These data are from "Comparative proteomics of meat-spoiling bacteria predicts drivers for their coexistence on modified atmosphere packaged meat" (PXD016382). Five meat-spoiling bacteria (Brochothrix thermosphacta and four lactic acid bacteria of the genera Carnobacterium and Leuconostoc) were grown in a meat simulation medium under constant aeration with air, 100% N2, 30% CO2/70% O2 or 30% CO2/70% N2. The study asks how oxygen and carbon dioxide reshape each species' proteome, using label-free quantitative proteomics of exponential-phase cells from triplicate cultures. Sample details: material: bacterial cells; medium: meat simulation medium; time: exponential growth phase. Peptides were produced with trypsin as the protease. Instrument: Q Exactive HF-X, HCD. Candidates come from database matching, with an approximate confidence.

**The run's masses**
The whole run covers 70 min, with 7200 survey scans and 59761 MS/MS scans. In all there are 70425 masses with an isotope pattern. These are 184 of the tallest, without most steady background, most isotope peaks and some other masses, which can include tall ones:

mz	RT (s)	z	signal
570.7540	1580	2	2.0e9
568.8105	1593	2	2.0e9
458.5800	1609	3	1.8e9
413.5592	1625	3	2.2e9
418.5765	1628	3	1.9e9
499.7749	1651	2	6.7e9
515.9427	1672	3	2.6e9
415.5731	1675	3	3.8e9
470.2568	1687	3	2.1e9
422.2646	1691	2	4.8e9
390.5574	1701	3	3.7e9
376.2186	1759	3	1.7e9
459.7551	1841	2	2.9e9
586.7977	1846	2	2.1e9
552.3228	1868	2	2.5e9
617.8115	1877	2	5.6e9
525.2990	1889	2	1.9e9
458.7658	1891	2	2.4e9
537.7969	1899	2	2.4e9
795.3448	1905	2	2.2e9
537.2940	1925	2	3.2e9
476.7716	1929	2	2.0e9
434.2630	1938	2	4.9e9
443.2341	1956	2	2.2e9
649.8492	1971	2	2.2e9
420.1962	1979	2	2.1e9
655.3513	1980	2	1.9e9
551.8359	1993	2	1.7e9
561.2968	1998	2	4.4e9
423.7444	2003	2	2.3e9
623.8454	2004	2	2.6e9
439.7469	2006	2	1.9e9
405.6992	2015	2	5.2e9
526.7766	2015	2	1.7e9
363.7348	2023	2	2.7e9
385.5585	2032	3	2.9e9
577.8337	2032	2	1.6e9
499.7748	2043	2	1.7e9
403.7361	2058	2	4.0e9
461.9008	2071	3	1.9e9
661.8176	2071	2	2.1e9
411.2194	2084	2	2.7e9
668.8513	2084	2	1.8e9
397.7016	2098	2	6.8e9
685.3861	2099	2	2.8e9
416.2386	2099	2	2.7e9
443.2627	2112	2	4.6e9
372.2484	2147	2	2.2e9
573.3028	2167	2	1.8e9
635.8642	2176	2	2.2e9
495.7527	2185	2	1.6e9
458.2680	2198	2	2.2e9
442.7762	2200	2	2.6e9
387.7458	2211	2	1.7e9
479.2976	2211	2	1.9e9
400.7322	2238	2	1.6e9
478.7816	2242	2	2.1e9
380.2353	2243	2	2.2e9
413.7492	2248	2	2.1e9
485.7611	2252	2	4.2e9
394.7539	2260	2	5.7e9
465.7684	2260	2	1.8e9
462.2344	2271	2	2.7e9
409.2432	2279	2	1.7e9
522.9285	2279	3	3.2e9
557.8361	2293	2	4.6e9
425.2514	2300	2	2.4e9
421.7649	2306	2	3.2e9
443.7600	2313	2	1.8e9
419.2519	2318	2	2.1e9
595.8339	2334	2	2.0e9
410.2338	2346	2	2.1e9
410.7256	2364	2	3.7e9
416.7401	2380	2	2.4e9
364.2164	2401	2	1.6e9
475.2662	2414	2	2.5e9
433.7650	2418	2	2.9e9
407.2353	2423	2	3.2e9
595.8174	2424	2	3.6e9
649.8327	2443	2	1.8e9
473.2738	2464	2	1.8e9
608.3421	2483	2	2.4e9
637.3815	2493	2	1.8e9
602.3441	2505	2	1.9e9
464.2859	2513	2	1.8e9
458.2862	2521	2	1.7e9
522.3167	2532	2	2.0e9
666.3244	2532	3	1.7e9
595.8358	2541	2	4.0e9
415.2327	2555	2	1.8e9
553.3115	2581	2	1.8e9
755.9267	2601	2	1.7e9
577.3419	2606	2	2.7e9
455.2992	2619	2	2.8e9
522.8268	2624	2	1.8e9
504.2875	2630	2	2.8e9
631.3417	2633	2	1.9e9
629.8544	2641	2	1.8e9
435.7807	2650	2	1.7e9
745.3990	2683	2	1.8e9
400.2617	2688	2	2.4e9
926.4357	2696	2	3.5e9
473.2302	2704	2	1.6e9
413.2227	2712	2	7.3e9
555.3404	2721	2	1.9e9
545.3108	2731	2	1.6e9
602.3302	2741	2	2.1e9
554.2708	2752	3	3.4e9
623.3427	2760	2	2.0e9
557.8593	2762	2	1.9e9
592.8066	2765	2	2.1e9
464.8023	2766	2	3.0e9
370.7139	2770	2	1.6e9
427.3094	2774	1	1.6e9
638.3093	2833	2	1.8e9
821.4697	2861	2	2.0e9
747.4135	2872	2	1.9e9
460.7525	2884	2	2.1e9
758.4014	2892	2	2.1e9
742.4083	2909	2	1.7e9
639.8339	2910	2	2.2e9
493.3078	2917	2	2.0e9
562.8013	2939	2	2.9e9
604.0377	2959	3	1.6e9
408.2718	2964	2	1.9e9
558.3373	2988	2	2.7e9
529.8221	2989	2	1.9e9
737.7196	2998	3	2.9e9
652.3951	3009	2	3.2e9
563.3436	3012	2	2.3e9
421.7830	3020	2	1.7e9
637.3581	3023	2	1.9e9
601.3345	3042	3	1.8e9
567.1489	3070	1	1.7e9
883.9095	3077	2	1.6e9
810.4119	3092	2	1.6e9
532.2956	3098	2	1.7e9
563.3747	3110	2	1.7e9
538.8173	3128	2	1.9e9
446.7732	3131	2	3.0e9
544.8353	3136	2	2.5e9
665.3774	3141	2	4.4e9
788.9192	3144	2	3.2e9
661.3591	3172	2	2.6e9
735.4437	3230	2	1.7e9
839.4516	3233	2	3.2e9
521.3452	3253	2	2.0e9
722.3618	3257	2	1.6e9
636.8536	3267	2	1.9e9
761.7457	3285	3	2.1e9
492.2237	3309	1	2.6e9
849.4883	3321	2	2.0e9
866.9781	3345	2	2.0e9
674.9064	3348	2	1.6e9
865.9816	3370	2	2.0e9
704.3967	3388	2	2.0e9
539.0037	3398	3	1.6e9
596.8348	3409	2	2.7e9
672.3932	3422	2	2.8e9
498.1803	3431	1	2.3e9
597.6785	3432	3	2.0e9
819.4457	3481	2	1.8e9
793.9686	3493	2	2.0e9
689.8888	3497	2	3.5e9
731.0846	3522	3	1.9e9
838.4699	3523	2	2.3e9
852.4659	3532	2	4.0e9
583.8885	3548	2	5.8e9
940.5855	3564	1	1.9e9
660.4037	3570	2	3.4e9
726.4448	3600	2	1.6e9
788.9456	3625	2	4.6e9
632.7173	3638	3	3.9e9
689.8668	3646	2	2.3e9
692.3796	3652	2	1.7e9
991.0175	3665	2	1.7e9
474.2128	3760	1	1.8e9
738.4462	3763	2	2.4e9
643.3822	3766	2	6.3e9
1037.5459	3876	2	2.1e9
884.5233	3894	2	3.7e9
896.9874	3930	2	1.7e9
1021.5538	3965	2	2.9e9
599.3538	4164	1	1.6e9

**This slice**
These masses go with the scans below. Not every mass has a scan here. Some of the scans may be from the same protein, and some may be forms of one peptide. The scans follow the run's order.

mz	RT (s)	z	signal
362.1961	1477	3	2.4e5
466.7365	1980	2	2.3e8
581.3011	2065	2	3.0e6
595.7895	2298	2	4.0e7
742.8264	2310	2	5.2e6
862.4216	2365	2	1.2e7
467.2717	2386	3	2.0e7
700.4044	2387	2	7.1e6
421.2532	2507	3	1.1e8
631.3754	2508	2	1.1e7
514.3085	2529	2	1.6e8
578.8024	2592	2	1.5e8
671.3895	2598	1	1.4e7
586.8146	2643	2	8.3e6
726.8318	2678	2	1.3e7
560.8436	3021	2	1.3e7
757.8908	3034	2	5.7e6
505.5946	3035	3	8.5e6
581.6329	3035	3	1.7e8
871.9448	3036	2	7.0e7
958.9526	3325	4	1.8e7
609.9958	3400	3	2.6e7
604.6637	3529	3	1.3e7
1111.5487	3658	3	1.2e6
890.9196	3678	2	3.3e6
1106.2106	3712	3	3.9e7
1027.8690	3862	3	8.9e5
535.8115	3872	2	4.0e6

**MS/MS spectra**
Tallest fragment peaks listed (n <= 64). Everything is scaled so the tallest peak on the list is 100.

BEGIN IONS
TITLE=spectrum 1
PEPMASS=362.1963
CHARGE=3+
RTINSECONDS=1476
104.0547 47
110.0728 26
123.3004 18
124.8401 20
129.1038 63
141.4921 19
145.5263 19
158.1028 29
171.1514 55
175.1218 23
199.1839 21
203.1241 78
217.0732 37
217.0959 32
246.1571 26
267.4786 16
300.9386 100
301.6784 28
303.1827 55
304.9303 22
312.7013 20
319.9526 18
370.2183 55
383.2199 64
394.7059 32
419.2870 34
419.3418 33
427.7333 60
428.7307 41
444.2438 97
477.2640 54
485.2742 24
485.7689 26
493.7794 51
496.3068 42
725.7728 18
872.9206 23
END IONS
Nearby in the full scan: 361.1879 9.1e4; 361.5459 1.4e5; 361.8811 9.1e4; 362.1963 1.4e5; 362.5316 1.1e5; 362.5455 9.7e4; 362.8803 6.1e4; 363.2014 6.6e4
Candidates:
#1 MVDDKLHAR, 70%
#2 MVDDKIHAR, 30%
Mass alone cannot separate the I and L versions.
Source protein: DNA-directed RNA polymerase subunit beta (rpoB, A0A1D2JV75)
Peak annotations (best match): 104.0547 (M immonium), 110.0728 (H immonium), 175.1218 (y1), 203.1241 (a2), 246.1571 (y2), 312.7013 (y5^2+), 370.2183 (y6^2+), 383.2199 (y3), 427.7333 (y7^2+), 477.2640 (y8^2+), 496.3068 (y4)

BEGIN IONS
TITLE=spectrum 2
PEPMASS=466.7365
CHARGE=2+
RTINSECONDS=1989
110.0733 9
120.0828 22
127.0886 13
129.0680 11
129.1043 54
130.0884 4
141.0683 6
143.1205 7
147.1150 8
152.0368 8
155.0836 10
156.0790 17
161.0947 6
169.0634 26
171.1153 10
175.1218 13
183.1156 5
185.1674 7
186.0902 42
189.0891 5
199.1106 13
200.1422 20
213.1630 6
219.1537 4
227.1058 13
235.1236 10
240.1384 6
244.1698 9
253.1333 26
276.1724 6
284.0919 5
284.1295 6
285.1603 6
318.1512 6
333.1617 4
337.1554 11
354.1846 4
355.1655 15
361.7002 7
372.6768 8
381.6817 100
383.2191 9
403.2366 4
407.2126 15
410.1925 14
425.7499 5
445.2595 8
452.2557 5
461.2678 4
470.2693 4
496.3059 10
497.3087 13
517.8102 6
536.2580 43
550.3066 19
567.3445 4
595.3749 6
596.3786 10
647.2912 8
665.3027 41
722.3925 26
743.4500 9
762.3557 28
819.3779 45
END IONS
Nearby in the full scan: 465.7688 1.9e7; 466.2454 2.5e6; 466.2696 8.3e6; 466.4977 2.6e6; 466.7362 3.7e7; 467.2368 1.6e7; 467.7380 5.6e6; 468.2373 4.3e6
Candidates:
#1 LGPEEMTR, 99%
Source protein: DNA-directed RNA polymerase subunit beta (rpoB, A0A1D2JV75)
Peak annotations: 143.1205 (a2), 171.1153 (b2), 175.1218 (y1), 276.1724 (y2), 284.1295 (int GPE), 372.6768 (y6-H2O^2+), 381.6817 (y6^2+), 407.2126 (y3), 410.1925 (y7^2+), 536.2580 (y4), 647.2912 (y5-H2O), 665.3027 (y5), 762.3557 (y6), 819.3779 (y7)

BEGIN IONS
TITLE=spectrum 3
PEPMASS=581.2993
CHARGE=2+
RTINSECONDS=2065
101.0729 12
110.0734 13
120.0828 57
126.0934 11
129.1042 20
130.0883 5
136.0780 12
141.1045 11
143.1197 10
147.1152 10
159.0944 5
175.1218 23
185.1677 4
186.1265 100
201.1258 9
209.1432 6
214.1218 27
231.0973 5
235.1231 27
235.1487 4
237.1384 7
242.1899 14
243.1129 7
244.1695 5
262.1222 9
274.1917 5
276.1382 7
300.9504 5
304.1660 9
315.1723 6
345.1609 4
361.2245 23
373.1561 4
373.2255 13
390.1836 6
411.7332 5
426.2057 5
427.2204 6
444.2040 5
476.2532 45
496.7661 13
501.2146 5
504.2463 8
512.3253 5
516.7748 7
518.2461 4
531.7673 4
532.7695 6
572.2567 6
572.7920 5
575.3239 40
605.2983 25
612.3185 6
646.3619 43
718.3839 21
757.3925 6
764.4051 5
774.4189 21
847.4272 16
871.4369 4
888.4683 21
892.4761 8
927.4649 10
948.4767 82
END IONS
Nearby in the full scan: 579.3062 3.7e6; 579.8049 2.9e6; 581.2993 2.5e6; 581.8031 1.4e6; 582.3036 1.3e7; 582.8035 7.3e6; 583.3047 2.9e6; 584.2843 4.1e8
Candidates:
#1 (+57.02)-GVTELTAEER, 65%
Source protein: DNA-directed RNA polymerase subunit beta (rpoB, A0A1D2JV75), if the peptide is right
Peak annotations: 175.1218 (y1), 186.1265 (a2), 214.1218 (b2), 304.1660 (y2), 315.1723 (b3), 426.2057 (b4-H2O), 504.2463 (y4), 572.7920 (precursor-NH3^2+), 605.2983 (y5), 718.3839 (y6), 847.4272 (y7), 948.4767 (y8)

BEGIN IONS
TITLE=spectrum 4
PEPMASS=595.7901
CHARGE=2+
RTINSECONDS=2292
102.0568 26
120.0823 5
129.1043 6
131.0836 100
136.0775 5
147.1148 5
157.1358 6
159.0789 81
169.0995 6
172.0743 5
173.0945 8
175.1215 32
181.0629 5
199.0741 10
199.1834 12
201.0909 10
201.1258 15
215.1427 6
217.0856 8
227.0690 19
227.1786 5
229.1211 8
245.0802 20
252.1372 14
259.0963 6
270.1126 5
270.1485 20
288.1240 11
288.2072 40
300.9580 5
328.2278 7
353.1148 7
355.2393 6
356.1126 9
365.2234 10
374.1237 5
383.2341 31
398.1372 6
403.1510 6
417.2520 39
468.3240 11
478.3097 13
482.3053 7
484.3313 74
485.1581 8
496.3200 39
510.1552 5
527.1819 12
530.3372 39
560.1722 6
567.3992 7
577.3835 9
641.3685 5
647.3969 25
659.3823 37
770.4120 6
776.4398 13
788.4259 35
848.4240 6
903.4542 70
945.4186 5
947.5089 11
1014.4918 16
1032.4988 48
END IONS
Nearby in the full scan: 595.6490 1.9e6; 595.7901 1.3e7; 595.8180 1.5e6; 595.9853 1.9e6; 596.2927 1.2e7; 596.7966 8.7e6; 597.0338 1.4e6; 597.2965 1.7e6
Candidates:
#1 SAEDEEIELR, 99%
Source protein: DNA-directed RNA polymerase subunit beta (rpoB, A0A1D2JV75)
Peak annotations: 102.0568 (E immonium), 131.0836 (a2), 159.0789 (b2), 173.0945 (int AE-CO), 175.1215 (y1), 201.0909 (int AE), 217.0856 (int ED-CO), 227.0690 (int ED-H2O), 245.0802 (int ED), 259.0963 (int EE), 270.1126 (b3-H2O), 288.1240 (b3), 288.2072 (y2), 356.1126 (int EDE-H2O), 374.1237 (int EDE), 403.1510 (b4), 417.2520 (y3), 530.3372 (y4), 641.3685 (y5-H2O), 659.3823 (y5), 770.4120 (y6-H2O), 788.4259 (y6), 903.4542 (y7), 1014.4918 (y8-H2O), 1032.4988 (y8)

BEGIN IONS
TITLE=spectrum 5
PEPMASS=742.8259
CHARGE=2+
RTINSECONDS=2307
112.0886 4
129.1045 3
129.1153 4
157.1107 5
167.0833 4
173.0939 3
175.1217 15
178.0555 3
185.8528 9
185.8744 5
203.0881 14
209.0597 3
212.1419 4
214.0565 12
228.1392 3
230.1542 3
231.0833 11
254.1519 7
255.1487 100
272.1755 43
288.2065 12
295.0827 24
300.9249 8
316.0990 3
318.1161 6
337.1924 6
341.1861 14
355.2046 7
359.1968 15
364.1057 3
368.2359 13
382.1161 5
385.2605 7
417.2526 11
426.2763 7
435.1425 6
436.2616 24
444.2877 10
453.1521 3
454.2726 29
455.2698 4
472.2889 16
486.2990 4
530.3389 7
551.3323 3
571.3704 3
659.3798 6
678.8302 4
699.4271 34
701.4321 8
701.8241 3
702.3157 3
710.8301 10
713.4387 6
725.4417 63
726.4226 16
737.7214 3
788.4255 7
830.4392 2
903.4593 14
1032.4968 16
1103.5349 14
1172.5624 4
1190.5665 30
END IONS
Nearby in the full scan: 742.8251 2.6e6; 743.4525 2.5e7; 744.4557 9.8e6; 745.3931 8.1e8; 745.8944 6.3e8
Relative to scan 4, the neutral mass is about 294.07 Da heavier. Recurring here: that scan's y1, y2, y3, y4, y5, y6, y7 and y8. Shifted by that mass: that scan's b2 to 453.1521 (b4 here).
Candidates:
#1 M(+15.99)M(+15.99)SAEDEEIELR, 99%
Source protein: DNA-directed RNA polymerase subunit beta (rpoB, A0A1D2JV75)
Peak annotations: 112.0886 (R-NH3 immonium), 129.1153 (R immonium), 157.1107 (y1-H2O), 175.1217 (y1), 231.0833 (b2-CH4SO), 288.2065 (y2), 295.0827 (b2), 318.1161 (b3-CH4SO), 364.1057 (b3-H2O), 382.1161 (b3), 417.2526 (y3), 435.1425 (b4-H2O), 453.1521 (b4), 530.3389 (y4), 659.3798 (y5), 710.8301 (precursor-CH4SO^2+), 788.4255 (y6), 903.4593 (y7), 1032.4968 (y8), 1103.5349 (y9), 1172.5624 (y10-H2O), 1190.5665 (y10)

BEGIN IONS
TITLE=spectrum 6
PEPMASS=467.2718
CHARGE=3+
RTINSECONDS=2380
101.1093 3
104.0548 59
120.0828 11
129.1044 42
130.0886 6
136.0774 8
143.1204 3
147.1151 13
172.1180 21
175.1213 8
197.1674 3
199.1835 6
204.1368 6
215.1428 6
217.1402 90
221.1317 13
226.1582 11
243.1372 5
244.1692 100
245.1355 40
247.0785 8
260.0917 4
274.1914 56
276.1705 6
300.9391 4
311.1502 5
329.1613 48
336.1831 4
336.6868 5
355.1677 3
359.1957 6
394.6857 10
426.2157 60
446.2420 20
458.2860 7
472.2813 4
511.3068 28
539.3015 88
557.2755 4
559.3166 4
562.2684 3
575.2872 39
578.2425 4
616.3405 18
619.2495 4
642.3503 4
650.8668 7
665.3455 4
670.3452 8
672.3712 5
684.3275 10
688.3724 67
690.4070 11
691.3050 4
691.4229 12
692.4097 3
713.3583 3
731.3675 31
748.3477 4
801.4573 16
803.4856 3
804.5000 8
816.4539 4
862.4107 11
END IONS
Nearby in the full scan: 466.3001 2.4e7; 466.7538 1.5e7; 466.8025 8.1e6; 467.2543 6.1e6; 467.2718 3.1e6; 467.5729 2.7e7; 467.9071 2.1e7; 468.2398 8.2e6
Candidates:
#1 VGAEVKDGDLLVGK, 90%
Source protein: DNA-directed RNA polymerase subunit beta (rpoB, A0A1D2JV75)
Peak annotations: 129.1044 (a2), 130.0886 (y1-NH3), 147.1151 (y1), 204.1368 (y2), 642.3503 (y13-NH3^2+), 650.8668 (y13^2+), 816.4539 (y8)

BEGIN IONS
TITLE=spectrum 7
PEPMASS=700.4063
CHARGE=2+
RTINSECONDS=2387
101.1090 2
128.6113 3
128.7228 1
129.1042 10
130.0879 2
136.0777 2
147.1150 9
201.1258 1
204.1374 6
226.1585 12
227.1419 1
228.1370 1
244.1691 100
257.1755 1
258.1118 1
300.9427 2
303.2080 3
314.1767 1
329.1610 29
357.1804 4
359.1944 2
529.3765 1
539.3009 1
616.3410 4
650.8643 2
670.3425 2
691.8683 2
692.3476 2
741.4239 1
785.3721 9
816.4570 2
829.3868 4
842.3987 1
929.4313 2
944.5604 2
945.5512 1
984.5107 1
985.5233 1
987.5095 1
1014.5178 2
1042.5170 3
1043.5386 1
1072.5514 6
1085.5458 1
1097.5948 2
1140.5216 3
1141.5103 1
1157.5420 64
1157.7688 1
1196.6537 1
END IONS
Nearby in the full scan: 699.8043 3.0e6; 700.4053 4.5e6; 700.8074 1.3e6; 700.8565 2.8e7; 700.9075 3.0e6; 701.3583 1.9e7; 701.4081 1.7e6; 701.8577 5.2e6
Same neutral mass as scan 6, in a different charge state and at about the same time. Shared peaks include scan 6's y1, y2, y8 and y13^2+.
Candidates:
#1 VGAEVKDGDLLVGK, 90%
Source protein: DNA-directed RNA polymerase subunit beta (rpoB, A0A1D2JV75)
Peak annotations: 101.1090 (K immonium), 129.1042 (a2), 130.0879 (y1-NH3), 147.1150 (y1), 204.1374 (y2), 228.1370 (b3), 303.2080 (y3), 357.1804 (b4), 529.3765 (y5), 650.8643 (y13^2+), 816.4570 (y8), 944.5604 (y9), 984.5107 (b10), 1097.5948 (b11), 1196.6537 (b12)
Looks chimeric with: RGDPLMDGSIDPK (2+, m/z 700.86): 244.1691 (y2), 329.1610 (b3), 359.1944 (y3), 539.3009 (b5), 616.3410 (y6), 670.3425 (b6), 785.3721 (b7), 929.4313 (b9), 1042.5170 (b10), 1072.5514 (y10), 1157.5420 (b11)

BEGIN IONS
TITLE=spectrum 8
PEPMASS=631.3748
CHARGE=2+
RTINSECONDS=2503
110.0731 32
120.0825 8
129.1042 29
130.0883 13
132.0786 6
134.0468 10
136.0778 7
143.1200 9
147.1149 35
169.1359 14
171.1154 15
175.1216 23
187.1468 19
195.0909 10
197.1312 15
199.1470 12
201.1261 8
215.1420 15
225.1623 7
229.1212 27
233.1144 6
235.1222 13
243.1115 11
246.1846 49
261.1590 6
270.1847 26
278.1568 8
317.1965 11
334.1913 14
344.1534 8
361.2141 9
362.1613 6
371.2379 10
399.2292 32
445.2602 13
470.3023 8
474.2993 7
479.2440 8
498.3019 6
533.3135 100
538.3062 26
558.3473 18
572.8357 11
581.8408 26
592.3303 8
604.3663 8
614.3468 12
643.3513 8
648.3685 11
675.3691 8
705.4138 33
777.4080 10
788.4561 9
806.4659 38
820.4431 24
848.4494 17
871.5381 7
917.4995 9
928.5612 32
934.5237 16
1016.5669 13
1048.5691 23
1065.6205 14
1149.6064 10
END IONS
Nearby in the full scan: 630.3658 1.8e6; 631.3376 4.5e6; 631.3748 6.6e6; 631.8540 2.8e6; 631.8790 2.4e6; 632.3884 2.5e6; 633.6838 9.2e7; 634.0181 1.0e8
Candidates:
#1 VPHGGGGIILDVK, 99%
Source protein: DNA-directed RNA polymerase subunit beta (rpoB, A0A1D2JV75)
Peak annotations: 110.0731 (H immonium), 129.1042 (y1-H2O), 130.0883 (y1-NH3), 143.1200 (int GI-CO), 147.1149 (y1), 169.1359 (a2), 171.1154 (int GI), 195.0909 (int HG), 197.1312 (b2), 201.1261 (int LD-CO), 229.1212 (int LD), 235.1222 (int PH), 246.1846 (y2), 334.1913 (b3), 361.2141 (y3), 474.2993 (y4), 533.3135 (y11^2+), 572.8357 (y12-H2O^2+), 581.8408 (y12^2+), 675.3691 (b8), 788.4561 (b9), 871.5381 (y9), 928.5612 (y10), 1016.5669 (b11), 1065.6205 (y11)
Looks chimeric with: ITNQTFLQAAR (2+, m/z 631.85): 175.1216 (y1), 215.1420 (b2), 317.1965 (y3), 445.2602 (y4), 558.3473 (y5), 705.4138 (y6), 806.4659 (y7), 934.5237 (y8), 1048.5691 (y9)

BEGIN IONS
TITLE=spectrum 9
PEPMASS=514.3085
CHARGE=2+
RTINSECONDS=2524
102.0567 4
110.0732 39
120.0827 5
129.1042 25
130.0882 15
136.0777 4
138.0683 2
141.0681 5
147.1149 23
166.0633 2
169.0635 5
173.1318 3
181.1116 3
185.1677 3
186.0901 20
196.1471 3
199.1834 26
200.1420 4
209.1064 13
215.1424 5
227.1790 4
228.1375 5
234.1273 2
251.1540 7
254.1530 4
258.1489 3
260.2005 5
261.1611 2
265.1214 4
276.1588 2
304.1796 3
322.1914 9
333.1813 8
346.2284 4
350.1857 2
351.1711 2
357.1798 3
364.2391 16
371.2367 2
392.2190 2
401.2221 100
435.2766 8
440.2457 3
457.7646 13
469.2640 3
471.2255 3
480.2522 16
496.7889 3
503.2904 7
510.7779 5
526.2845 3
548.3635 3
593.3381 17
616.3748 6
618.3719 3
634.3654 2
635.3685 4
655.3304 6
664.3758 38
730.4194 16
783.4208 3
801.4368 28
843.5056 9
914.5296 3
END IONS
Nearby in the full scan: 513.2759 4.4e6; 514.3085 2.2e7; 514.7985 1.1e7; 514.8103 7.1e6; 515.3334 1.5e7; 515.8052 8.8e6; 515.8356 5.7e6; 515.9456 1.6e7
Candidates:
#1 LLHAIFGEK, 99%
Source protein: DNA-directed RNA polymerase subunit beta (rpoB, A0A1D2JV75)
Peak annotations: 102.0567 (E immonium), 110.0732 (H immonium), 120.0827 (F immonium), 129.1042 (y1-H2O), 130.0882 (y1-NH3), 147.1149 (y1), 181.1116 (int HA-CO), 199.1834 (a2), 209.1064 (int HA), 227.1790 (b2), 251.1540 (int LH), 258.1489 (y2-H2O), 261.1611 (int IF), 276.1588 (y2), 322.1914 (int LHA), 333.1813 (y3), 346.2284 (b3-H2O), 364.2391 (b3), 392.2190 (y7-H2O^2+), 401.2221 (y7^2+), 435.2766 (b4), 457.7646 (y8^2+), 469.2640 (int HAIF), 480.2522 (y4), 548.3635 (b5), 593.3381 (y5), 664.3758 (y6), 783.4208 (y7-H2O), 801.4368 (y7), 914.5296 (y8)
Looks chimeric with: ANININELK (2+, m/z 514.80): 186.0901 (b2), 260.2005 (y2), 503.2904 (y4), 616.3748 (y5), 730.4194 (y6), 843.5056 (y7)

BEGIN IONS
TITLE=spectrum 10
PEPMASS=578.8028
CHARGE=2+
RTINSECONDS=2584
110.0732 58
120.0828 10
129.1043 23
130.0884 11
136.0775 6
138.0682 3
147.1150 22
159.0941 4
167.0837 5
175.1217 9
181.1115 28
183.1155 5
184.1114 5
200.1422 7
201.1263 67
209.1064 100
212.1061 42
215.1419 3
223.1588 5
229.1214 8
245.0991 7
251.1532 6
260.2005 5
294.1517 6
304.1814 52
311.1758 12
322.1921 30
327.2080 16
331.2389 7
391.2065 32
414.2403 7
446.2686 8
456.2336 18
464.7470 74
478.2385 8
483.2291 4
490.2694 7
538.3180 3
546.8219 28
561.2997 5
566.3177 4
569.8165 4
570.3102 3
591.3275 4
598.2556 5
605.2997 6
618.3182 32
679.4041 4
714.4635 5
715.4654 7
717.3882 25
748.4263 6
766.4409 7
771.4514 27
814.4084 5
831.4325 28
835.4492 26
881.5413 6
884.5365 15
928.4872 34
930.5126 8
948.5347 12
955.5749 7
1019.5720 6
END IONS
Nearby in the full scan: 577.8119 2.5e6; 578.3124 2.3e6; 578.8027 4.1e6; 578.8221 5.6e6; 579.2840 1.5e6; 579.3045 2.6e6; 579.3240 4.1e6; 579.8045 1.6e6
Candidates:
#1 DIPNVGDDALK, 99%
Source protein: DNA-directed RNA polymerase subunit beta (rpoB, A0A1D2JV75)
Peak annotations: 129.1043 (y1-H2O), 130.0884 (y1-NH3), 147.1150 (y1), 201.1263 (a2), 229.1214 (b2), 260.2005 (y2), 311.1758 (int PNV), 331.2389 (y3), 446.2686 (y4), 456.2336 (y9-NH3^2+), 464.7470 (y9^2+), 483.2291 (int PNVGD), 561.2997 (y5), 598.2556 (int PNVGDD), 618.3182 (y6), 717.3882 (y7), 814.4084 (y8-NH3), 831.4325 (y8), 928.4872 (y9)
Looks chimeric with: HALPFLSPM(+15.99)K (2+, m/z 578.82): 209.1064 (b2), 294.1517 (y2), 322.1921 (b3), 391.2065 (y3), 478.2385 (y4), 566.3177 (b5), 591.3275 (y5), 679.4041 (b6), 766.4409 (b7), 835.4492 (y7), 948.5347 (y8), 1019.5720 (y9)

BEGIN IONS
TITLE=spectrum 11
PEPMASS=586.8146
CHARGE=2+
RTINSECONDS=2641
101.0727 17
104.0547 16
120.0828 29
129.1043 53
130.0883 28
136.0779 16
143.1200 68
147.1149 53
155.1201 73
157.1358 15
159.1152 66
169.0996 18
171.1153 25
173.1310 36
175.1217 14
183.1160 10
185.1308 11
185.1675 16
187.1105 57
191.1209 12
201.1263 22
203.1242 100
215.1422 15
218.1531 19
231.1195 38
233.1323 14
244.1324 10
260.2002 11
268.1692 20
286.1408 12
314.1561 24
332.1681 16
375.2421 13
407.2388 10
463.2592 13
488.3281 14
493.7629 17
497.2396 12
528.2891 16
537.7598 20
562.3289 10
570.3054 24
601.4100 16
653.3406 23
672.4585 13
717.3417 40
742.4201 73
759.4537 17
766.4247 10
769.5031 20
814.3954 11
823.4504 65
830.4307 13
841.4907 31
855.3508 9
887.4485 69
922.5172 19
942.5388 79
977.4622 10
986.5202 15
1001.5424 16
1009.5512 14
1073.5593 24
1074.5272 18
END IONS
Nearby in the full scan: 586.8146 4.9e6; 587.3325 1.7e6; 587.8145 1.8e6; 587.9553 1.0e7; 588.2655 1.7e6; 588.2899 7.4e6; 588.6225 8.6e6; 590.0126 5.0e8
Candidates:
#1 VSVGIM(+15.99)YM(+15.99)IK, 99%
Source protein: DNA-directed RNA polymerase subunit beta (rpoB, A0A1D2JV75)
Peak annotations: 104.0547 (M immonium), 129.1043 (y1-H2O), 130.0883 (y1-NH3), 136.0779 (Y immonium), 147.1149 (y1), 159.1152 (a2), 169.0996 (b2-H2O), 187.1105 (b2), 244.1324 (int SVG), 260.2002 (y2), 268.1692 (b3-H2O), 407.2388 (y3), 493.7629 (y8^2+), 570.3054 (y4), 653.3406 (y5-CH4SO), 717.3417 (y5), 766.4247 (y6-CH4SO), 823.4504 (y7-CH4SO), 830.4307 (y6), 887.4485 (y7), 922.5172 (y8-CH4SO), 986.5202 (y8), 1009.5512 (y9-CH4SO), 1073.5593 (y9)

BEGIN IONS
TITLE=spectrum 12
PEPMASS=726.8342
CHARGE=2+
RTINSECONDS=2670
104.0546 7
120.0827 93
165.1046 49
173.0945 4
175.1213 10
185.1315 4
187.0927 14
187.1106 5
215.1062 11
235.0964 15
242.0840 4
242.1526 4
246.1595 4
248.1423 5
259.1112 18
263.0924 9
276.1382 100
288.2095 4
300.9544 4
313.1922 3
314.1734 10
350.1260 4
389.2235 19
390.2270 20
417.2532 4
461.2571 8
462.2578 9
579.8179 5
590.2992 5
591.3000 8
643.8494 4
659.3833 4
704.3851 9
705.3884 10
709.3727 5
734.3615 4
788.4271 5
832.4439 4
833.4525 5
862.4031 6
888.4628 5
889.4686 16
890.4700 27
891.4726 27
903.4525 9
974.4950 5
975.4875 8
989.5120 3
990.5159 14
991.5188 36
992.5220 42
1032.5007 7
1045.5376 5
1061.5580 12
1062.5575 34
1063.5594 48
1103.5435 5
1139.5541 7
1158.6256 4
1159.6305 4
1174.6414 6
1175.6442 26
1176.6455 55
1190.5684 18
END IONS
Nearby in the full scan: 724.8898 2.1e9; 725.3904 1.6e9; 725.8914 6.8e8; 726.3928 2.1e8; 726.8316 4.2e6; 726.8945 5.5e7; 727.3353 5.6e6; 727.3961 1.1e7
Against scan 5, this peptide measures about 31.98 Da lighter. The peaks in common include that scan's y2, y3, y5, y6, y7, y8, y9 and y10. Shifted by that mass: that scan's b2 to 263.0924, b3 to 350.1260.
Candidates:
#1 MMSAEDEEIELR, 90%
Source protein: DNA-directed RNA polymerase subunit beta (rpoB, A0A1D2JV75)
Peak annotations: 104.0546 (M immonium), 175.1213 (y1), 235.0964 (a2), 263.0924 (b2), 288.2095 (y2), 350.1260 (b3), 417.2532 (y3), 659.3833 (y5), 788.4271 (y6), 903.4525 (y7), 1032.5007 (y8), 1103.5435 (y9), 1190.5684 (y10)

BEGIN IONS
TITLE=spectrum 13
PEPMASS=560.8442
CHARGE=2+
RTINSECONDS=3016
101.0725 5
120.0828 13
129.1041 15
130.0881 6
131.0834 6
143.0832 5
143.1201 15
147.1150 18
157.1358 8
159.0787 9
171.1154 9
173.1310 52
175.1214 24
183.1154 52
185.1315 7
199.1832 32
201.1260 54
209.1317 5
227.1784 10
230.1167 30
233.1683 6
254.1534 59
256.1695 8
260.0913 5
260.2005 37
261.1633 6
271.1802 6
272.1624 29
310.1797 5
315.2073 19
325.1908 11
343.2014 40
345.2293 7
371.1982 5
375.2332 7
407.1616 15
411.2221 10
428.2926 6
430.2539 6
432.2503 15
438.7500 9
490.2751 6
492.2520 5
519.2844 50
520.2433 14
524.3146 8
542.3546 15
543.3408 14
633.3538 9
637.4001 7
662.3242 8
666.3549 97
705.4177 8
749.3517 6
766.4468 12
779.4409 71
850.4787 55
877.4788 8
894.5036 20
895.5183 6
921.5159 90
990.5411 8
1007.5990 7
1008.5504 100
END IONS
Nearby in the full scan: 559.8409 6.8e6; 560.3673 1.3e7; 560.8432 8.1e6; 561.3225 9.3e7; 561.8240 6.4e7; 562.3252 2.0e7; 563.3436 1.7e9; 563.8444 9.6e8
Candidates:
#1 ILQEILTYK, 90%
Source protein: DNA-directed RNA polymerase subunit beta (rpoB, A0A1D2JV75)
Peak annotations: 101.0725 (Q immonium), 129.1041 (y1-H2O), 130.0881 (y1-NH3), 147.1150 (y1), 199.1832 (a2), 227.1784 (b2), 310.1797 (y2), 438.7500 (y7-H2O^2+), 524.3146 (y4), 637.4001 (y5), 766.4468 (y6), 877.4788 (y7-NH3), 894.5036 (y7), 1007.5990 (y8)

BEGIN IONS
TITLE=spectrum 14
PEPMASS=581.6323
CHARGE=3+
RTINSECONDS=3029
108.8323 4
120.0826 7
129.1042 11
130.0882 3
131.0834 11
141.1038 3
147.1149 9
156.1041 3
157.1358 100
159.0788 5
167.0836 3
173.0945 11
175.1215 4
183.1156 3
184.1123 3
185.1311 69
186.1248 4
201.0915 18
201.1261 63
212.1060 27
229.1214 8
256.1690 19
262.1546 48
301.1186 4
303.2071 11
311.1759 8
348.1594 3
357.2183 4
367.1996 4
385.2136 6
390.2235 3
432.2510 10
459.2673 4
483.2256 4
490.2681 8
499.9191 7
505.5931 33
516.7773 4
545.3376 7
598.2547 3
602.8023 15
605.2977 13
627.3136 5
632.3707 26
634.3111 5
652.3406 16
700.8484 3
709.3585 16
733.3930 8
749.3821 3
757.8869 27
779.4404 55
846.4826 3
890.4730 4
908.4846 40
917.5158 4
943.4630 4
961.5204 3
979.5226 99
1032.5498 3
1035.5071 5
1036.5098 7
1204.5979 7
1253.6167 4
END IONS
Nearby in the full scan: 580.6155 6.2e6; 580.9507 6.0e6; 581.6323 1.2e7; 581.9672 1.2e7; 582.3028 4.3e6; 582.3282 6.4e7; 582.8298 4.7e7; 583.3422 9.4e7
Compared with scan 10, this peptide measures about 586.28 Da heavier. Recurring here: scan 10's b2. Shifted by that mass: scan 10's y1 to 733.3930 (y6 here), y2 to 846.4826 (y7 here), y3 to 917.5158 (y8 here), y4 to 1032.5498 (y9 here), y6 to 1204.5979 (y11 here).
Candidates:
#1 DIPNVGDDALKDLDSR, 99%
Source protein: DNA-directed RNA polymerase subunit beta (rpoB, A0A1D2JV75)
Peak annotations: 175.1215 (y1), 201.1261 (a2), 229.1214 (b2), 262.1546 (y2), 311.1759 (int PNV), 357.2183 (int LKD), 367.1996 (y6^2+), 459.2673 (y8^2+), 483.2256 (int PNVGD), 490.2681 (y4), 505.5931 (y14^3+), 516.7773 (y9^2+), 598.2547 (int PNVGDD), 602.8023 (y11^2+), 605.2977 (y5), 627.3136 (b12^2+), 652.3406 (y12^2+), 700.8484 (y13-NH3^2+), 709.3585 (y13^2+), 733.3930 (y6), 757.8869 (y14^2+), 846.4826 (y7), 917.5158 (y8), 1032.5498 (y9), 1204.5979 (y11), 1253.6167 (b12)

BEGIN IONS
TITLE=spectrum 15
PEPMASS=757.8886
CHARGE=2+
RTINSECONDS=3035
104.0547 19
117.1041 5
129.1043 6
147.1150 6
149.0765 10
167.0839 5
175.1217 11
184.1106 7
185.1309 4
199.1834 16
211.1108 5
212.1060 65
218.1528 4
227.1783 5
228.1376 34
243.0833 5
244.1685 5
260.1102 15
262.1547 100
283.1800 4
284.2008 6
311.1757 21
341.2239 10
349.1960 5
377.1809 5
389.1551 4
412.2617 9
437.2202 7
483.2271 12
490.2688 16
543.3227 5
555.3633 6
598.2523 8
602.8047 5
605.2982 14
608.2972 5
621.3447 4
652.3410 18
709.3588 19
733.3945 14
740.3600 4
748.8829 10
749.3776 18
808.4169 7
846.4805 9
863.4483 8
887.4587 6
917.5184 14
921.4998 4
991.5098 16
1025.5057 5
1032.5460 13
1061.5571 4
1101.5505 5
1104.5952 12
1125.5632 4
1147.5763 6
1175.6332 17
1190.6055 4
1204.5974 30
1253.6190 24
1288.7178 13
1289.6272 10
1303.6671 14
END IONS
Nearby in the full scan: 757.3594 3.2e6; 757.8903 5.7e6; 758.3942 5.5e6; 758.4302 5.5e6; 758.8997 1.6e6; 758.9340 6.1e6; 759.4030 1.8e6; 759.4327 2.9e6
Compared with scan 14, this peptide measures about 228.11 Da lighter. The two peak together, so the shorter may have broken off the longer in the ion source. Shared peaks include scan 14's y6, y7, y8, y9, y11, y11^2+, y12^2+ and y13^2+. Moved by the same mass: scan 14's b12 to 1025.5057 (b10 here).
Candidates:
#1 PNVGDDALKDLDSR, 99%
Source protein: DNA-directed RNA polymerase subunit beta (rpoB, A0A1D2JV75)
Peak annotations: 175.1217 (y1), 184.1106 (a2), 185.1309 (int AL), 212.1060 (b2), 262.1547 (y2), 283.1800 (a3), 311.1757 (b3), 377.1809 (y3), 483.2271 (b5), 490.2688 (y4), 598.2523 (b6), 602.8047 (y11^2+), 605.2982 (y5), 652.3410 (y12^2+), 709.3588 (y13^2+), 733.3945 (y6), 748.8829 (precursor-H2O^2+), 749.3776 (precursor-NH3^2+), 846.4805 (y7), 917.5184 (y8), 1025.5057 (b10), 1032.5460 (y9), 1147.5763 (y10), 1204.5974 (y11), 1253.6190 (b12), 1303.6671 (y12)

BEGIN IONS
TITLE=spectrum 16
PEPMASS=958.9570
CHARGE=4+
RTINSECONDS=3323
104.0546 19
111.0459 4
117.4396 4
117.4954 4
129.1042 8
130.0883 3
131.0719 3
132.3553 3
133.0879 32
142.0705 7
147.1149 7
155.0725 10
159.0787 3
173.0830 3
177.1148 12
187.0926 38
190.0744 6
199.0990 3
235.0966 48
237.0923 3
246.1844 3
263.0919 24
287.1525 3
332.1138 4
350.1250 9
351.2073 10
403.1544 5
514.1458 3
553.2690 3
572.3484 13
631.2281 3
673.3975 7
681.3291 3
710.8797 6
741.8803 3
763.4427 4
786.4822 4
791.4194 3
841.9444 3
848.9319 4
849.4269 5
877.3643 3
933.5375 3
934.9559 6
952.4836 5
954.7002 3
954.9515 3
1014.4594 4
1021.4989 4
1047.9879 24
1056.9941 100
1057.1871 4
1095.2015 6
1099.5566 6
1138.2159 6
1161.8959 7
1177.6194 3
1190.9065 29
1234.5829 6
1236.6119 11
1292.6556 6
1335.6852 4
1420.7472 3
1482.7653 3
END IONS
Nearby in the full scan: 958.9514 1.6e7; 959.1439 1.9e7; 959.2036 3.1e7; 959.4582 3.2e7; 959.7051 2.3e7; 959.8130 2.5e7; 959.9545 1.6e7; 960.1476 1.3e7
Candidates:
#1 MMSAEDEEIELRELDDEDYVKDDEFLTPSAAVK, 99%
Source protein: DNA-directed RNA polymerase subunit beta (rpoB, A0A1D2JV75)
Peak annotations: 104.0546 (M immonium), 129.1042 (y1-H2O), 130.0883 (y1-NH3), 147.1149 (y1), 235.0966 (a2), 246.1844 (y2), 263.0919 (b2), 332.1138 (b3-H2O), 350.1250 (b3), 403.1544 (b4-H2O), 572.3484 (y6), 673.3975 (y7), 681.3291 (y18^3+), 710.8797 (y13^2+), 786.4822 (y8), 841.9444 (y15^2+), 954.7002 (precursor-NH3^4+), 954.9515 (precursor-NH3^4+ isotope), 1021.4989 (y18^2+), 1095.2015 (y28^3+), 1138.2159 (y29^3+), 1161.8959 (y30^3+), 1177.6194 (y11), 1190.9065 (y31^3+), 1234.5829 (y32^3+), 1292.6556 (y12), 1420.7472 (y13)

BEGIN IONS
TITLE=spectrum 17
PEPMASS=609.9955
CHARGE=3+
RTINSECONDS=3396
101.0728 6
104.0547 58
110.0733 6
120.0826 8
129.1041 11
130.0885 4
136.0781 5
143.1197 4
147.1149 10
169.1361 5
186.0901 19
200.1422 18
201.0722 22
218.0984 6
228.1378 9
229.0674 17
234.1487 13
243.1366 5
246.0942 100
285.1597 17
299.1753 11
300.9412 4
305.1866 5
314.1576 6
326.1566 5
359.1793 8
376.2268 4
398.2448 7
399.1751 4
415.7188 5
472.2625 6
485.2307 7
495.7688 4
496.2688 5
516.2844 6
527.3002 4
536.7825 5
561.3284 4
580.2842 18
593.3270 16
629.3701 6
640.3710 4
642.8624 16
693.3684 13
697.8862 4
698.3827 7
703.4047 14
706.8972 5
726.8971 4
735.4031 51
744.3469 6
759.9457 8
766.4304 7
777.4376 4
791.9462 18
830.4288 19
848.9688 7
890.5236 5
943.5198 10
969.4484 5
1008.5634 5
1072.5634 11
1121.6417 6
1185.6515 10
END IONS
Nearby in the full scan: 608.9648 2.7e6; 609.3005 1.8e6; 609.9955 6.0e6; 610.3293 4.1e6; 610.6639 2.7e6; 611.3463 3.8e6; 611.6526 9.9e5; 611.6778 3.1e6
Candidates:
#1 MNIGQVLELHLGM(+15.99)AASK, 99%
Source protein: DNA-directed RNA polymerase subunit beta (rpoB, A0A1D2JV75)
Peak annotations: 101.0728 (Q immonium), 104.0547 (M immonium), 110.0733 (H immonium), 129.1041 (y1-H2O), 130.0885 (y1-NH3), 147.1149 (y1), 186.0901 (int GQ), 200.1422 (int NI-CO), 218.0984 (a2), 228.1378 (int NI), 229.0674 (b2-NH3), 234.1487 (y2), 243.1366 (int LE), 246.0942 (b2), 285.1597 (int NIG), 299.1753 (int IGQ), 305.1866 (y3), 359.1793 (b3), 376.2268 (y4), 398.2448 (int IGQV), 399.1751 (b4-NH3), 415.7188 (y8^2+), 472.2625 (y9^2+), 516.2844 (y6-CH4SO), 536.7825 (y10^2+), 561.3284 (y11-CH4SO^2+), 580.2842 (y6), 593.3270 (y11^2+), 629.3701 (y7-CH4SO), 642.8624 (y12^2+), 693.3684 (y7), 697.8862 (y13-H2O^2+), 698.3827 (y13-NH3^2+), 703.4047 (y14-CH4SO^2+), 706.8972 (y13^2+), 726.8971 (y14-NH3^2+), 735.4031 (y14^2+), 759.9457 (y15-CH4SO^2+), 766.4304 (y8-CH4SO), 791.9462 (y15^2+), 830.4288 (y8), 848.9688 (y16^2+), 943.5198 (y9), 1008.5634 (y10-CH4SO), 1072.5634 (y10), 1121.6417 (y11-CH4SO), 1185.6515 (y11)

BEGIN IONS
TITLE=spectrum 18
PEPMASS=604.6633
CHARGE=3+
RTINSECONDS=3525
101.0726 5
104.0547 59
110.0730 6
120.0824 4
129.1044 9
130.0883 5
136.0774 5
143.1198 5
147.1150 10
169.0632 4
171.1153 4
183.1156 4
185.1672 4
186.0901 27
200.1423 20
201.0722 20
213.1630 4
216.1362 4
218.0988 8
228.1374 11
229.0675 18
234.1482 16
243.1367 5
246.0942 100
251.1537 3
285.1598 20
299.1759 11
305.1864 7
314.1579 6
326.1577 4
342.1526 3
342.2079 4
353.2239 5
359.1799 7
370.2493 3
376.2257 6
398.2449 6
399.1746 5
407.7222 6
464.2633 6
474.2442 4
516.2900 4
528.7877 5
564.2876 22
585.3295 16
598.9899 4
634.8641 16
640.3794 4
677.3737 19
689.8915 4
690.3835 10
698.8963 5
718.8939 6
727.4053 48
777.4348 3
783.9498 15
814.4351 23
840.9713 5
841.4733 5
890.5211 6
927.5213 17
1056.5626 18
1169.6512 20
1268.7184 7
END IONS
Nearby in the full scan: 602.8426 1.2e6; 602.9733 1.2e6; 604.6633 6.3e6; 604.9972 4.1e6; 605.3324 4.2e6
Relative to scan 17, the neutral mass is about 16.00 Da lighter. Recurring here: that scan's b2, b3, y1, y2, y3 and y4. Moved by the same mass, divided by the ion's charge: that scan's y6 to 564.2876, y7 to 677.3737, y8 to 814.4351, y8^2+ to 407.7222, y9 to 927.5213.
Candidates:
#1 MNIGQVLELHLGMAASK, 99%
Source protein: DNA-directed RNA polymerase subunit beta (rpoB, A0A1D2JV75)
Peak annotations: 101.0726 (Q immonium), 104.0547 (M immonium), 110.0730 (H immonium), 129.1044 (y1-H2O), 130.0883 (y1-NH3), 143.1198 (int IG-CO), 147.1150 (y1), 171.1153 (int IG), 185.1672 (int VL-CO), 186.0901 (int GQ), 200.1423 (int NI-CO), 213.1630 (int VL), 216.1362 (y2-H2O), 218.0988 (a2), 228.1374 (int NI), 229.0675 (b2-NH3), 234.1482 (y2), 243.1367 (int LE), 246.0942 (b2), 251.1537 (int LH), 285.1598 (int NIG), 299.1759 (int IGQ), 305.1864 (y3), 342.1526 (b3-NH3), 342.2079 (int VLE), 359.1799 (b3), 376.2257 (y4), 398.2449 (int IGQV), 399.1746 (b4-NH3), 407.7222 (y8^2+), 464.2633 (y9^2+), 528.7877 (y10^2+), 564.2876 (y6), 585.3295 (y11^2+), 598.9899 (precursor-NH3^3+), 634.8641 (y12^2+), 677.3737 (y7), 689.8915 (y13-H2O^2+), 690.3835 (y13-NH3^2+), 698.8963 (y13^2+), 718.8939 (y14-NH3^2+), 727.4053 (y14^2+), 783.9498 (y15^2+), 814.4351 (y8), 840.9713 (y16^2+), 841.4733 (y16^2+ isotope), 927.5213 (y9), 1056.5626 (y10), 1169.6512 (y11), 1268.7184 (y12)

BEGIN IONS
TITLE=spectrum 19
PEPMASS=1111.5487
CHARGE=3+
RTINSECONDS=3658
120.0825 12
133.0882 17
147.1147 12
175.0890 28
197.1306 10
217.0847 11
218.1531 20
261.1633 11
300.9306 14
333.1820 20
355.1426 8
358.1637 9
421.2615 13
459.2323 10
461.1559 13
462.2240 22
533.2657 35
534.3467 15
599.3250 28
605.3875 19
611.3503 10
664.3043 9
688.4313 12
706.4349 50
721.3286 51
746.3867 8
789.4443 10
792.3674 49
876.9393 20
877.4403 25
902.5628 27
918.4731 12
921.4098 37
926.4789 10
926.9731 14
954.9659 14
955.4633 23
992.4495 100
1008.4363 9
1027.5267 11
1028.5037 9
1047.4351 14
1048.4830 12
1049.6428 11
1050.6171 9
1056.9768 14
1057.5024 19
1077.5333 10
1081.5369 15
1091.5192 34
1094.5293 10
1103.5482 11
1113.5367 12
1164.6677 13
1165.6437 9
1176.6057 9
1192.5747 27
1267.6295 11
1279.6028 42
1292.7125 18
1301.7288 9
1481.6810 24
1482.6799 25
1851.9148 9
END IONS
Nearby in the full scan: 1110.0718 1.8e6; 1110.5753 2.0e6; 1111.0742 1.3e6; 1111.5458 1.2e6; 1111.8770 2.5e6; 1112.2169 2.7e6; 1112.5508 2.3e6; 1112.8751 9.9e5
Candidates:
#1 LGIHIATPVFDGASEEDVW(+15.99)STVAEAGMAEDAK, 90%
Source protein: DNA-directed RNA polymerase subunit beta (rpoB, A0A1D2JV75)
Peak annotations: 120.0825 (F immonium), 147.1147 (y1), 197.1306 (int PV), 217.0847 (int SE), 218.1531 (y2), 333.1820 (y3), 421.2615 (b4), 459.2323 (int PVFD), 461.1559 (int SEED), 462.2240 (y4), 533.2657 (y5), 534.3467 (b5), 605.3875 (b6), 664.3043 (y6), 706.4349 (b7), 721.3286 (y7), 792.3674 (y8), 876.9393 (b17^2+), 877.4403 (b17^2+ isotope), 902.5628 (b9), 921.4098 (y9), 926.4789 (b18^2+), 926.9731 (b18^2+ isotope), 992.4495 (y10), 1091.5192 (y11), 1164.6677 (b11), 1192.5747 (y12), 1279.6028 (y13), 1292.7125 (b13), 1481.6810 (y14), 1482.6799 (y14 isotope)

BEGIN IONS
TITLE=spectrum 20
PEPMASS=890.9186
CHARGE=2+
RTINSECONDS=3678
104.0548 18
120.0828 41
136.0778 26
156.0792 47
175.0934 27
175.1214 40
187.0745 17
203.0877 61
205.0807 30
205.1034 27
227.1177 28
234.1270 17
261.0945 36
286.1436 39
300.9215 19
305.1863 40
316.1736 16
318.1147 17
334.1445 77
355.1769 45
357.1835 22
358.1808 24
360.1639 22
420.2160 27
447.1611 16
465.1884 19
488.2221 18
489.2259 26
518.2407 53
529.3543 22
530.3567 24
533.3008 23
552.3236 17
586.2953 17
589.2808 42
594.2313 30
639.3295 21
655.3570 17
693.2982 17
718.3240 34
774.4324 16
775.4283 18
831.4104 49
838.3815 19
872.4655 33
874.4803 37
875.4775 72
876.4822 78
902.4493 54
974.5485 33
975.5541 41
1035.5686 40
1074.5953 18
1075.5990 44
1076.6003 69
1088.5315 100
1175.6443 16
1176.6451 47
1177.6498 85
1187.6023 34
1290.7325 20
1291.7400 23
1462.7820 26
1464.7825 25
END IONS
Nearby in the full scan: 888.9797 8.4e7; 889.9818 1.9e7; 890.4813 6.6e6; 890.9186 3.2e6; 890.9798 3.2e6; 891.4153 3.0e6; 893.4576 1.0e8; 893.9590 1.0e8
Candidates:
#1 FGEMEVWALEAYGAAH, 99%
Source protein: DNA-directed RNA polymerase subunit beta (rpoB, A0A1D2JV75)
Peak annotations: 104.0548 (M immonium), 120.0828 (F immonium), 136.0778 (Y immonium), 156.0792 (y1), 227.1177 (y2), 318.1147 (int GEM), 334.1445 (b3), 355.1769 (y4), 360.1639 (int MEV), 447.1611 (int GEME), 465.1884 (b4), 518.2407 (y5), 589.2808 (y6), 594.2313 (b5), 693.2982 (b6), 718.3240 (y7), 831.4104 (y8), 902.4493 (y9), 1088.5315 (y10), 1187.6023 (y11)

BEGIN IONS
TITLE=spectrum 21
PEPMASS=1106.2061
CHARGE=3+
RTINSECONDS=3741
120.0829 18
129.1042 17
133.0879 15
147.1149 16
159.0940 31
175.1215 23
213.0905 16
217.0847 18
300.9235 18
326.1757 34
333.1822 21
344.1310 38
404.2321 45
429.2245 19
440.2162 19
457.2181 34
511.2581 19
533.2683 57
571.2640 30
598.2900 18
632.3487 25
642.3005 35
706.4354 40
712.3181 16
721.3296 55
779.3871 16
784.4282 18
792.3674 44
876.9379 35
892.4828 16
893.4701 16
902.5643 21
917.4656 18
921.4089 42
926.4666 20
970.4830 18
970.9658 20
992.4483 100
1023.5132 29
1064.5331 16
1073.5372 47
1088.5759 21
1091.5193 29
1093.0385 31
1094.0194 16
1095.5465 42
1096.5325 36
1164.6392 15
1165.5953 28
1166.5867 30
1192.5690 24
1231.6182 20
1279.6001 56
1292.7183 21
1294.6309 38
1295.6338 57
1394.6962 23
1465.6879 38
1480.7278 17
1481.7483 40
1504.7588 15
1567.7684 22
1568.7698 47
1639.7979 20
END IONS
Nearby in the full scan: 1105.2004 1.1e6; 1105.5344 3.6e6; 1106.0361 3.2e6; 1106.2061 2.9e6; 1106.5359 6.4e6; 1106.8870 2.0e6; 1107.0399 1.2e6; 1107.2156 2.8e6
Against scan 19, the neutral mass is about 16.03 Da lighter. The peaks in common include that scan's y5, y7, y8, y9, y10, y11, y12 and y13.
Candidates:
#1 LGIHIATPVFDGASEEDVWSTVAEAGMAEDAK, 90%
Source protein: DNA-directed RNA polymerase subunit beta (rpoB, A0A1D2JV75)
Peak annotations: 120.0829 (F immonium), 129.1042 (y1-H2O), 147.1149 (y1), 159.0940 (W immonium), 333.1822 (y3), 533.2683 (y5), 706.4354 (b7), 721.3296 (y7), 792.3674 (y8), 876.9379 (b17^2+), 902.5643 (b9), 917.4656 (b18-H2O^2+), 921.4089 (y9), 926.4666 (b18^2+), 992.4483 (y10), 1091.5193 (y11), 1192.5690 (y12), 1279.6001 (y13), 1292.7183 (b13), 1465.6879 (y14)
Looks chimeric with: MPDLNASSVEAAMLM(+15.99)VEGTAR (2+, m/z 1105.04): 175.1215 (y1), 344.1310 (b3), 404.2321 (y4), 457.2181 (b4), 571.2640 (b5), 632.3487 (y6), 642.3005 (b6), 779.3871 (y7), 1023.5132 (y9), 1294.6309 (y12), 1480.7278 (y14), 1567.7684 (y15)

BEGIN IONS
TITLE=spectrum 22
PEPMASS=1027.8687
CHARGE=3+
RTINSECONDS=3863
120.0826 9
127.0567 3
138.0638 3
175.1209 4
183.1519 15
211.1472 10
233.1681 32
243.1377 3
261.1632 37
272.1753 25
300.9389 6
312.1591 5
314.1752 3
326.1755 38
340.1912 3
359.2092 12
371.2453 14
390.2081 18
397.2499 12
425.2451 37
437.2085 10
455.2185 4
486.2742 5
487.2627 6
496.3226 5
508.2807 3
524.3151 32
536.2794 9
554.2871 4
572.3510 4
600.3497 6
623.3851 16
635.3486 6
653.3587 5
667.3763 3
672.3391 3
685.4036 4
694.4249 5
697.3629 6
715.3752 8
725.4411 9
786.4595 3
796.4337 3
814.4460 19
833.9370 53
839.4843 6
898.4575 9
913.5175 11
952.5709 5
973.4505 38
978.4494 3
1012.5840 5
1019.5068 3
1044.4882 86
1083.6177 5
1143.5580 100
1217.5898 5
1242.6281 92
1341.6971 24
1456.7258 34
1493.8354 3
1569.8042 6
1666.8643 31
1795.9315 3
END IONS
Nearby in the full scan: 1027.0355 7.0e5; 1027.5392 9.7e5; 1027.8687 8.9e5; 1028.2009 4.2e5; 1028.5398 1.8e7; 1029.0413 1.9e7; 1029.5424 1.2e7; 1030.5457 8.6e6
Candidates:
#1 ILPEEDM(+15.99)PYLPDGTPVDVMLNPLGVPSR at M+1, 65%
Source protein: DNA-directed RNA polymerase subunit beta (rpoB, A0A1D2JV75), if the peptide is right
Peak annotations: 175.1209 (y1), 359.2092 (y3), 725.4411 (y7), 839.4843 (y8), 952.5709 (y9), 1083.6177 (y10), 1217.5898 (b10), 1493.8354 (y14)

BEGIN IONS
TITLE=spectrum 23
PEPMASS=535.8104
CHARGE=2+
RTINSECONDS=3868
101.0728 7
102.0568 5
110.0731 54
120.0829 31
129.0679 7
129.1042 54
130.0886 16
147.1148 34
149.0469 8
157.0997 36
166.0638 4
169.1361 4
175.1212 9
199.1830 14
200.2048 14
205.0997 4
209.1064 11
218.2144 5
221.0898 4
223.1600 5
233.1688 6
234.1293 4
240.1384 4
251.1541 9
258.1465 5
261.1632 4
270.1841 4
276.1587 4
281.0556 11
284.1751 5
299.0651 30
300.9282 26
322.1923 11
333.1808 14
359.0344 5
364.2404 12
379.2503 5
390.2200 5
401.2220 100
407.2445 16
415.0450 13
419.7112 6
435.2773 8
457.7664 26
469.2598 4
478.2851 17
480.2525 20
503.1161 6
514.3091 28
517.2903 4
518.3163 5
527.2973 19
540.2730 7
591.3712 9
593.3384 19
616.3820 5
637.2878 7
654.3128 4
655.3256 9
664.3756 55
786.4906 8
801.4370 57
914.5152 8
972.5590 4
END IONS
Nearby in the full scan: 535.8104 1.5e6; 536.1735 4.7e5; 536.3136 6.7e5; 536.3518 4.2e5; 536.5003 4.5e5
Relative to scan 9, this peptide measures about 43.00 Da heavier. Shared peaks include scan 9's y3, y4, y5, y6, y7, y7^2+, y8 and y8^2+. Shifted by that mass: that scan's b2 to 270.1841, b3 to 407.2445, b4 to 478.2851, b5 to 591.3712.
Candidates:
#1 (+43.01)-LLHAIFGEK, 90%
Source protein: DNA-directed RNA polymerase subunit beta (rpoB, A0A1D2JV75)
Peak annotations: 102.0568 (E immonium), 110.0731 (H immonium), 120.0829 (F immonium), 129.1042 (a1), 130.0886 (y1-NH3), 147.1148 (y1), 157.0997 (b1), 205.0997 (int FG), 209.1064 (int HA), 223.1600 (int LH-CO), 233.1688 (int IF-CO), 251.1541 (int LH), 258.1465 (y2-H2O), 261.1632 (int IF), 270.1841 (b2), 276.1587 (y2), 322.1923 (int LHA), 333.1808 (y3), 379.2503 (a3), 401.2220 (y7^2+), 407.2445 (b3), 435.2773 (int LHAI), 457.7664 (y8^2+), 469.2598 (int HAIF), 478.2851 (b4), 480.2525 (y4), 527.2973 (precursor-NH3^2+), 591.3712 (b5), 593.3384 (y5), 664.3756 (y6), 801.4370 (y7), 914.5152 (y8)

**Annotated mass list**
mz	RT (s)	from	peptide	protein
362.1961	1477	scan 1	MVDDKLHAR (I or L uncertain)	rpoB
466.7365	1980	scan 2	LGPEEMTR	rpoB
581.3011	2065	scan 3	(+57.02)-GVTELTAEER (uncertain)	rpoB, if the peptide is right
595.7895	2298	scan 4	SAEDEEIELR	rpoB
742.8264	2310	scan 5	M(+15.99)M(+15.99)SAEDEEIELR	rpoB
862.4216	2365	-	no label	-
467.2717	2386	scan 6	VGAEVKDGDLLVGK	rpoB
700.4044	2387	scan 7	VGAEVKDGDLLVGK	rpoB
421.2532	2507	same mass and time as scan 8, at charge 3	VPHGGGGIILDVK	rpoB
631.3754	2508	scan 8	VPHGGGGIILDVK	rpoB
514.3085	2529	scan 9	LLHAIFGEK	rpoB
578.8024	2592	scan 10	DIPNVGDDALK	rpoB
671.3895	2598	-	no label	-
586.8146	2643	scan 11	VSVGIM(+15.99)YM(+15.99)IK	rpoB
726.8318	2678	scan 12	MMSAEDEEIELR	rpoB
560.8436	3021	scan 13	ILQEILTYK	rpoB
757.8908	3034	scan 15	PNVGDDALKDLDSR	rpoB
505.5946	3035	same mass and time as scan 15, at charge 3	PNVGDDALKDLDSR	rpoB
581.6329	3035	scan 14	DIPNVGDDALKDLDSR	rpoB
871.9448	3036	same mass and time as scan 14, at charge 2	DIPNVGDDALKDLDSR	rpoB
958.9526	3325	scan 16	MMSAEDEEIELRELDDEDYVKDDEFLTPSAAVK	rpoB
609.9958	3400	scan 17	MNIGQVLELHLGM(+15.99)AASK	rpoB
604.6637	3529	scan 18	MNIGQVLELHLGMAASK	rpoB
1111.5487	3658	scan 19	LGIHIATPVFDGASEEDVW(+15.99)STVAEAGMAEDAK	rpoB
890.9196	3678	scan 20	FGEMEVWALEAYGAAH	rpoB
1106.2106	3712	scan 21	LGIHIATPVFDGASEEDVWSTVAEAGMAEDAK	rpoB
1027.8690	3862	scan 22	ILPEEDM(+15.99)PYLPDGTPVDVMLNPLGVPSR at M+1 (uncertain)	rpoB, if the peptide is right
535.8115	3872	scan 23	(+43.01)-LLHAIFGEK	rpoB

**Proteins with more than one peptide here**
- Scans 1, 2, 4, 5, 6, 7, 8, 9, 10, 11, 12, 13, 14, 15, 16, 17, 18, 19, 20, 21 and 23: 16 peptides of DNA-directed RNA polymerase subunit beta (rpoB, A0A1D2JV75). These scans cover residues 802-825, 830-843, 858-866, 877-889, 964-1012, 1028-1037, 1041-1049, 1073-1097 and 1142-1174 of its 1186 residues. Scans 3 and 22 may belong here too.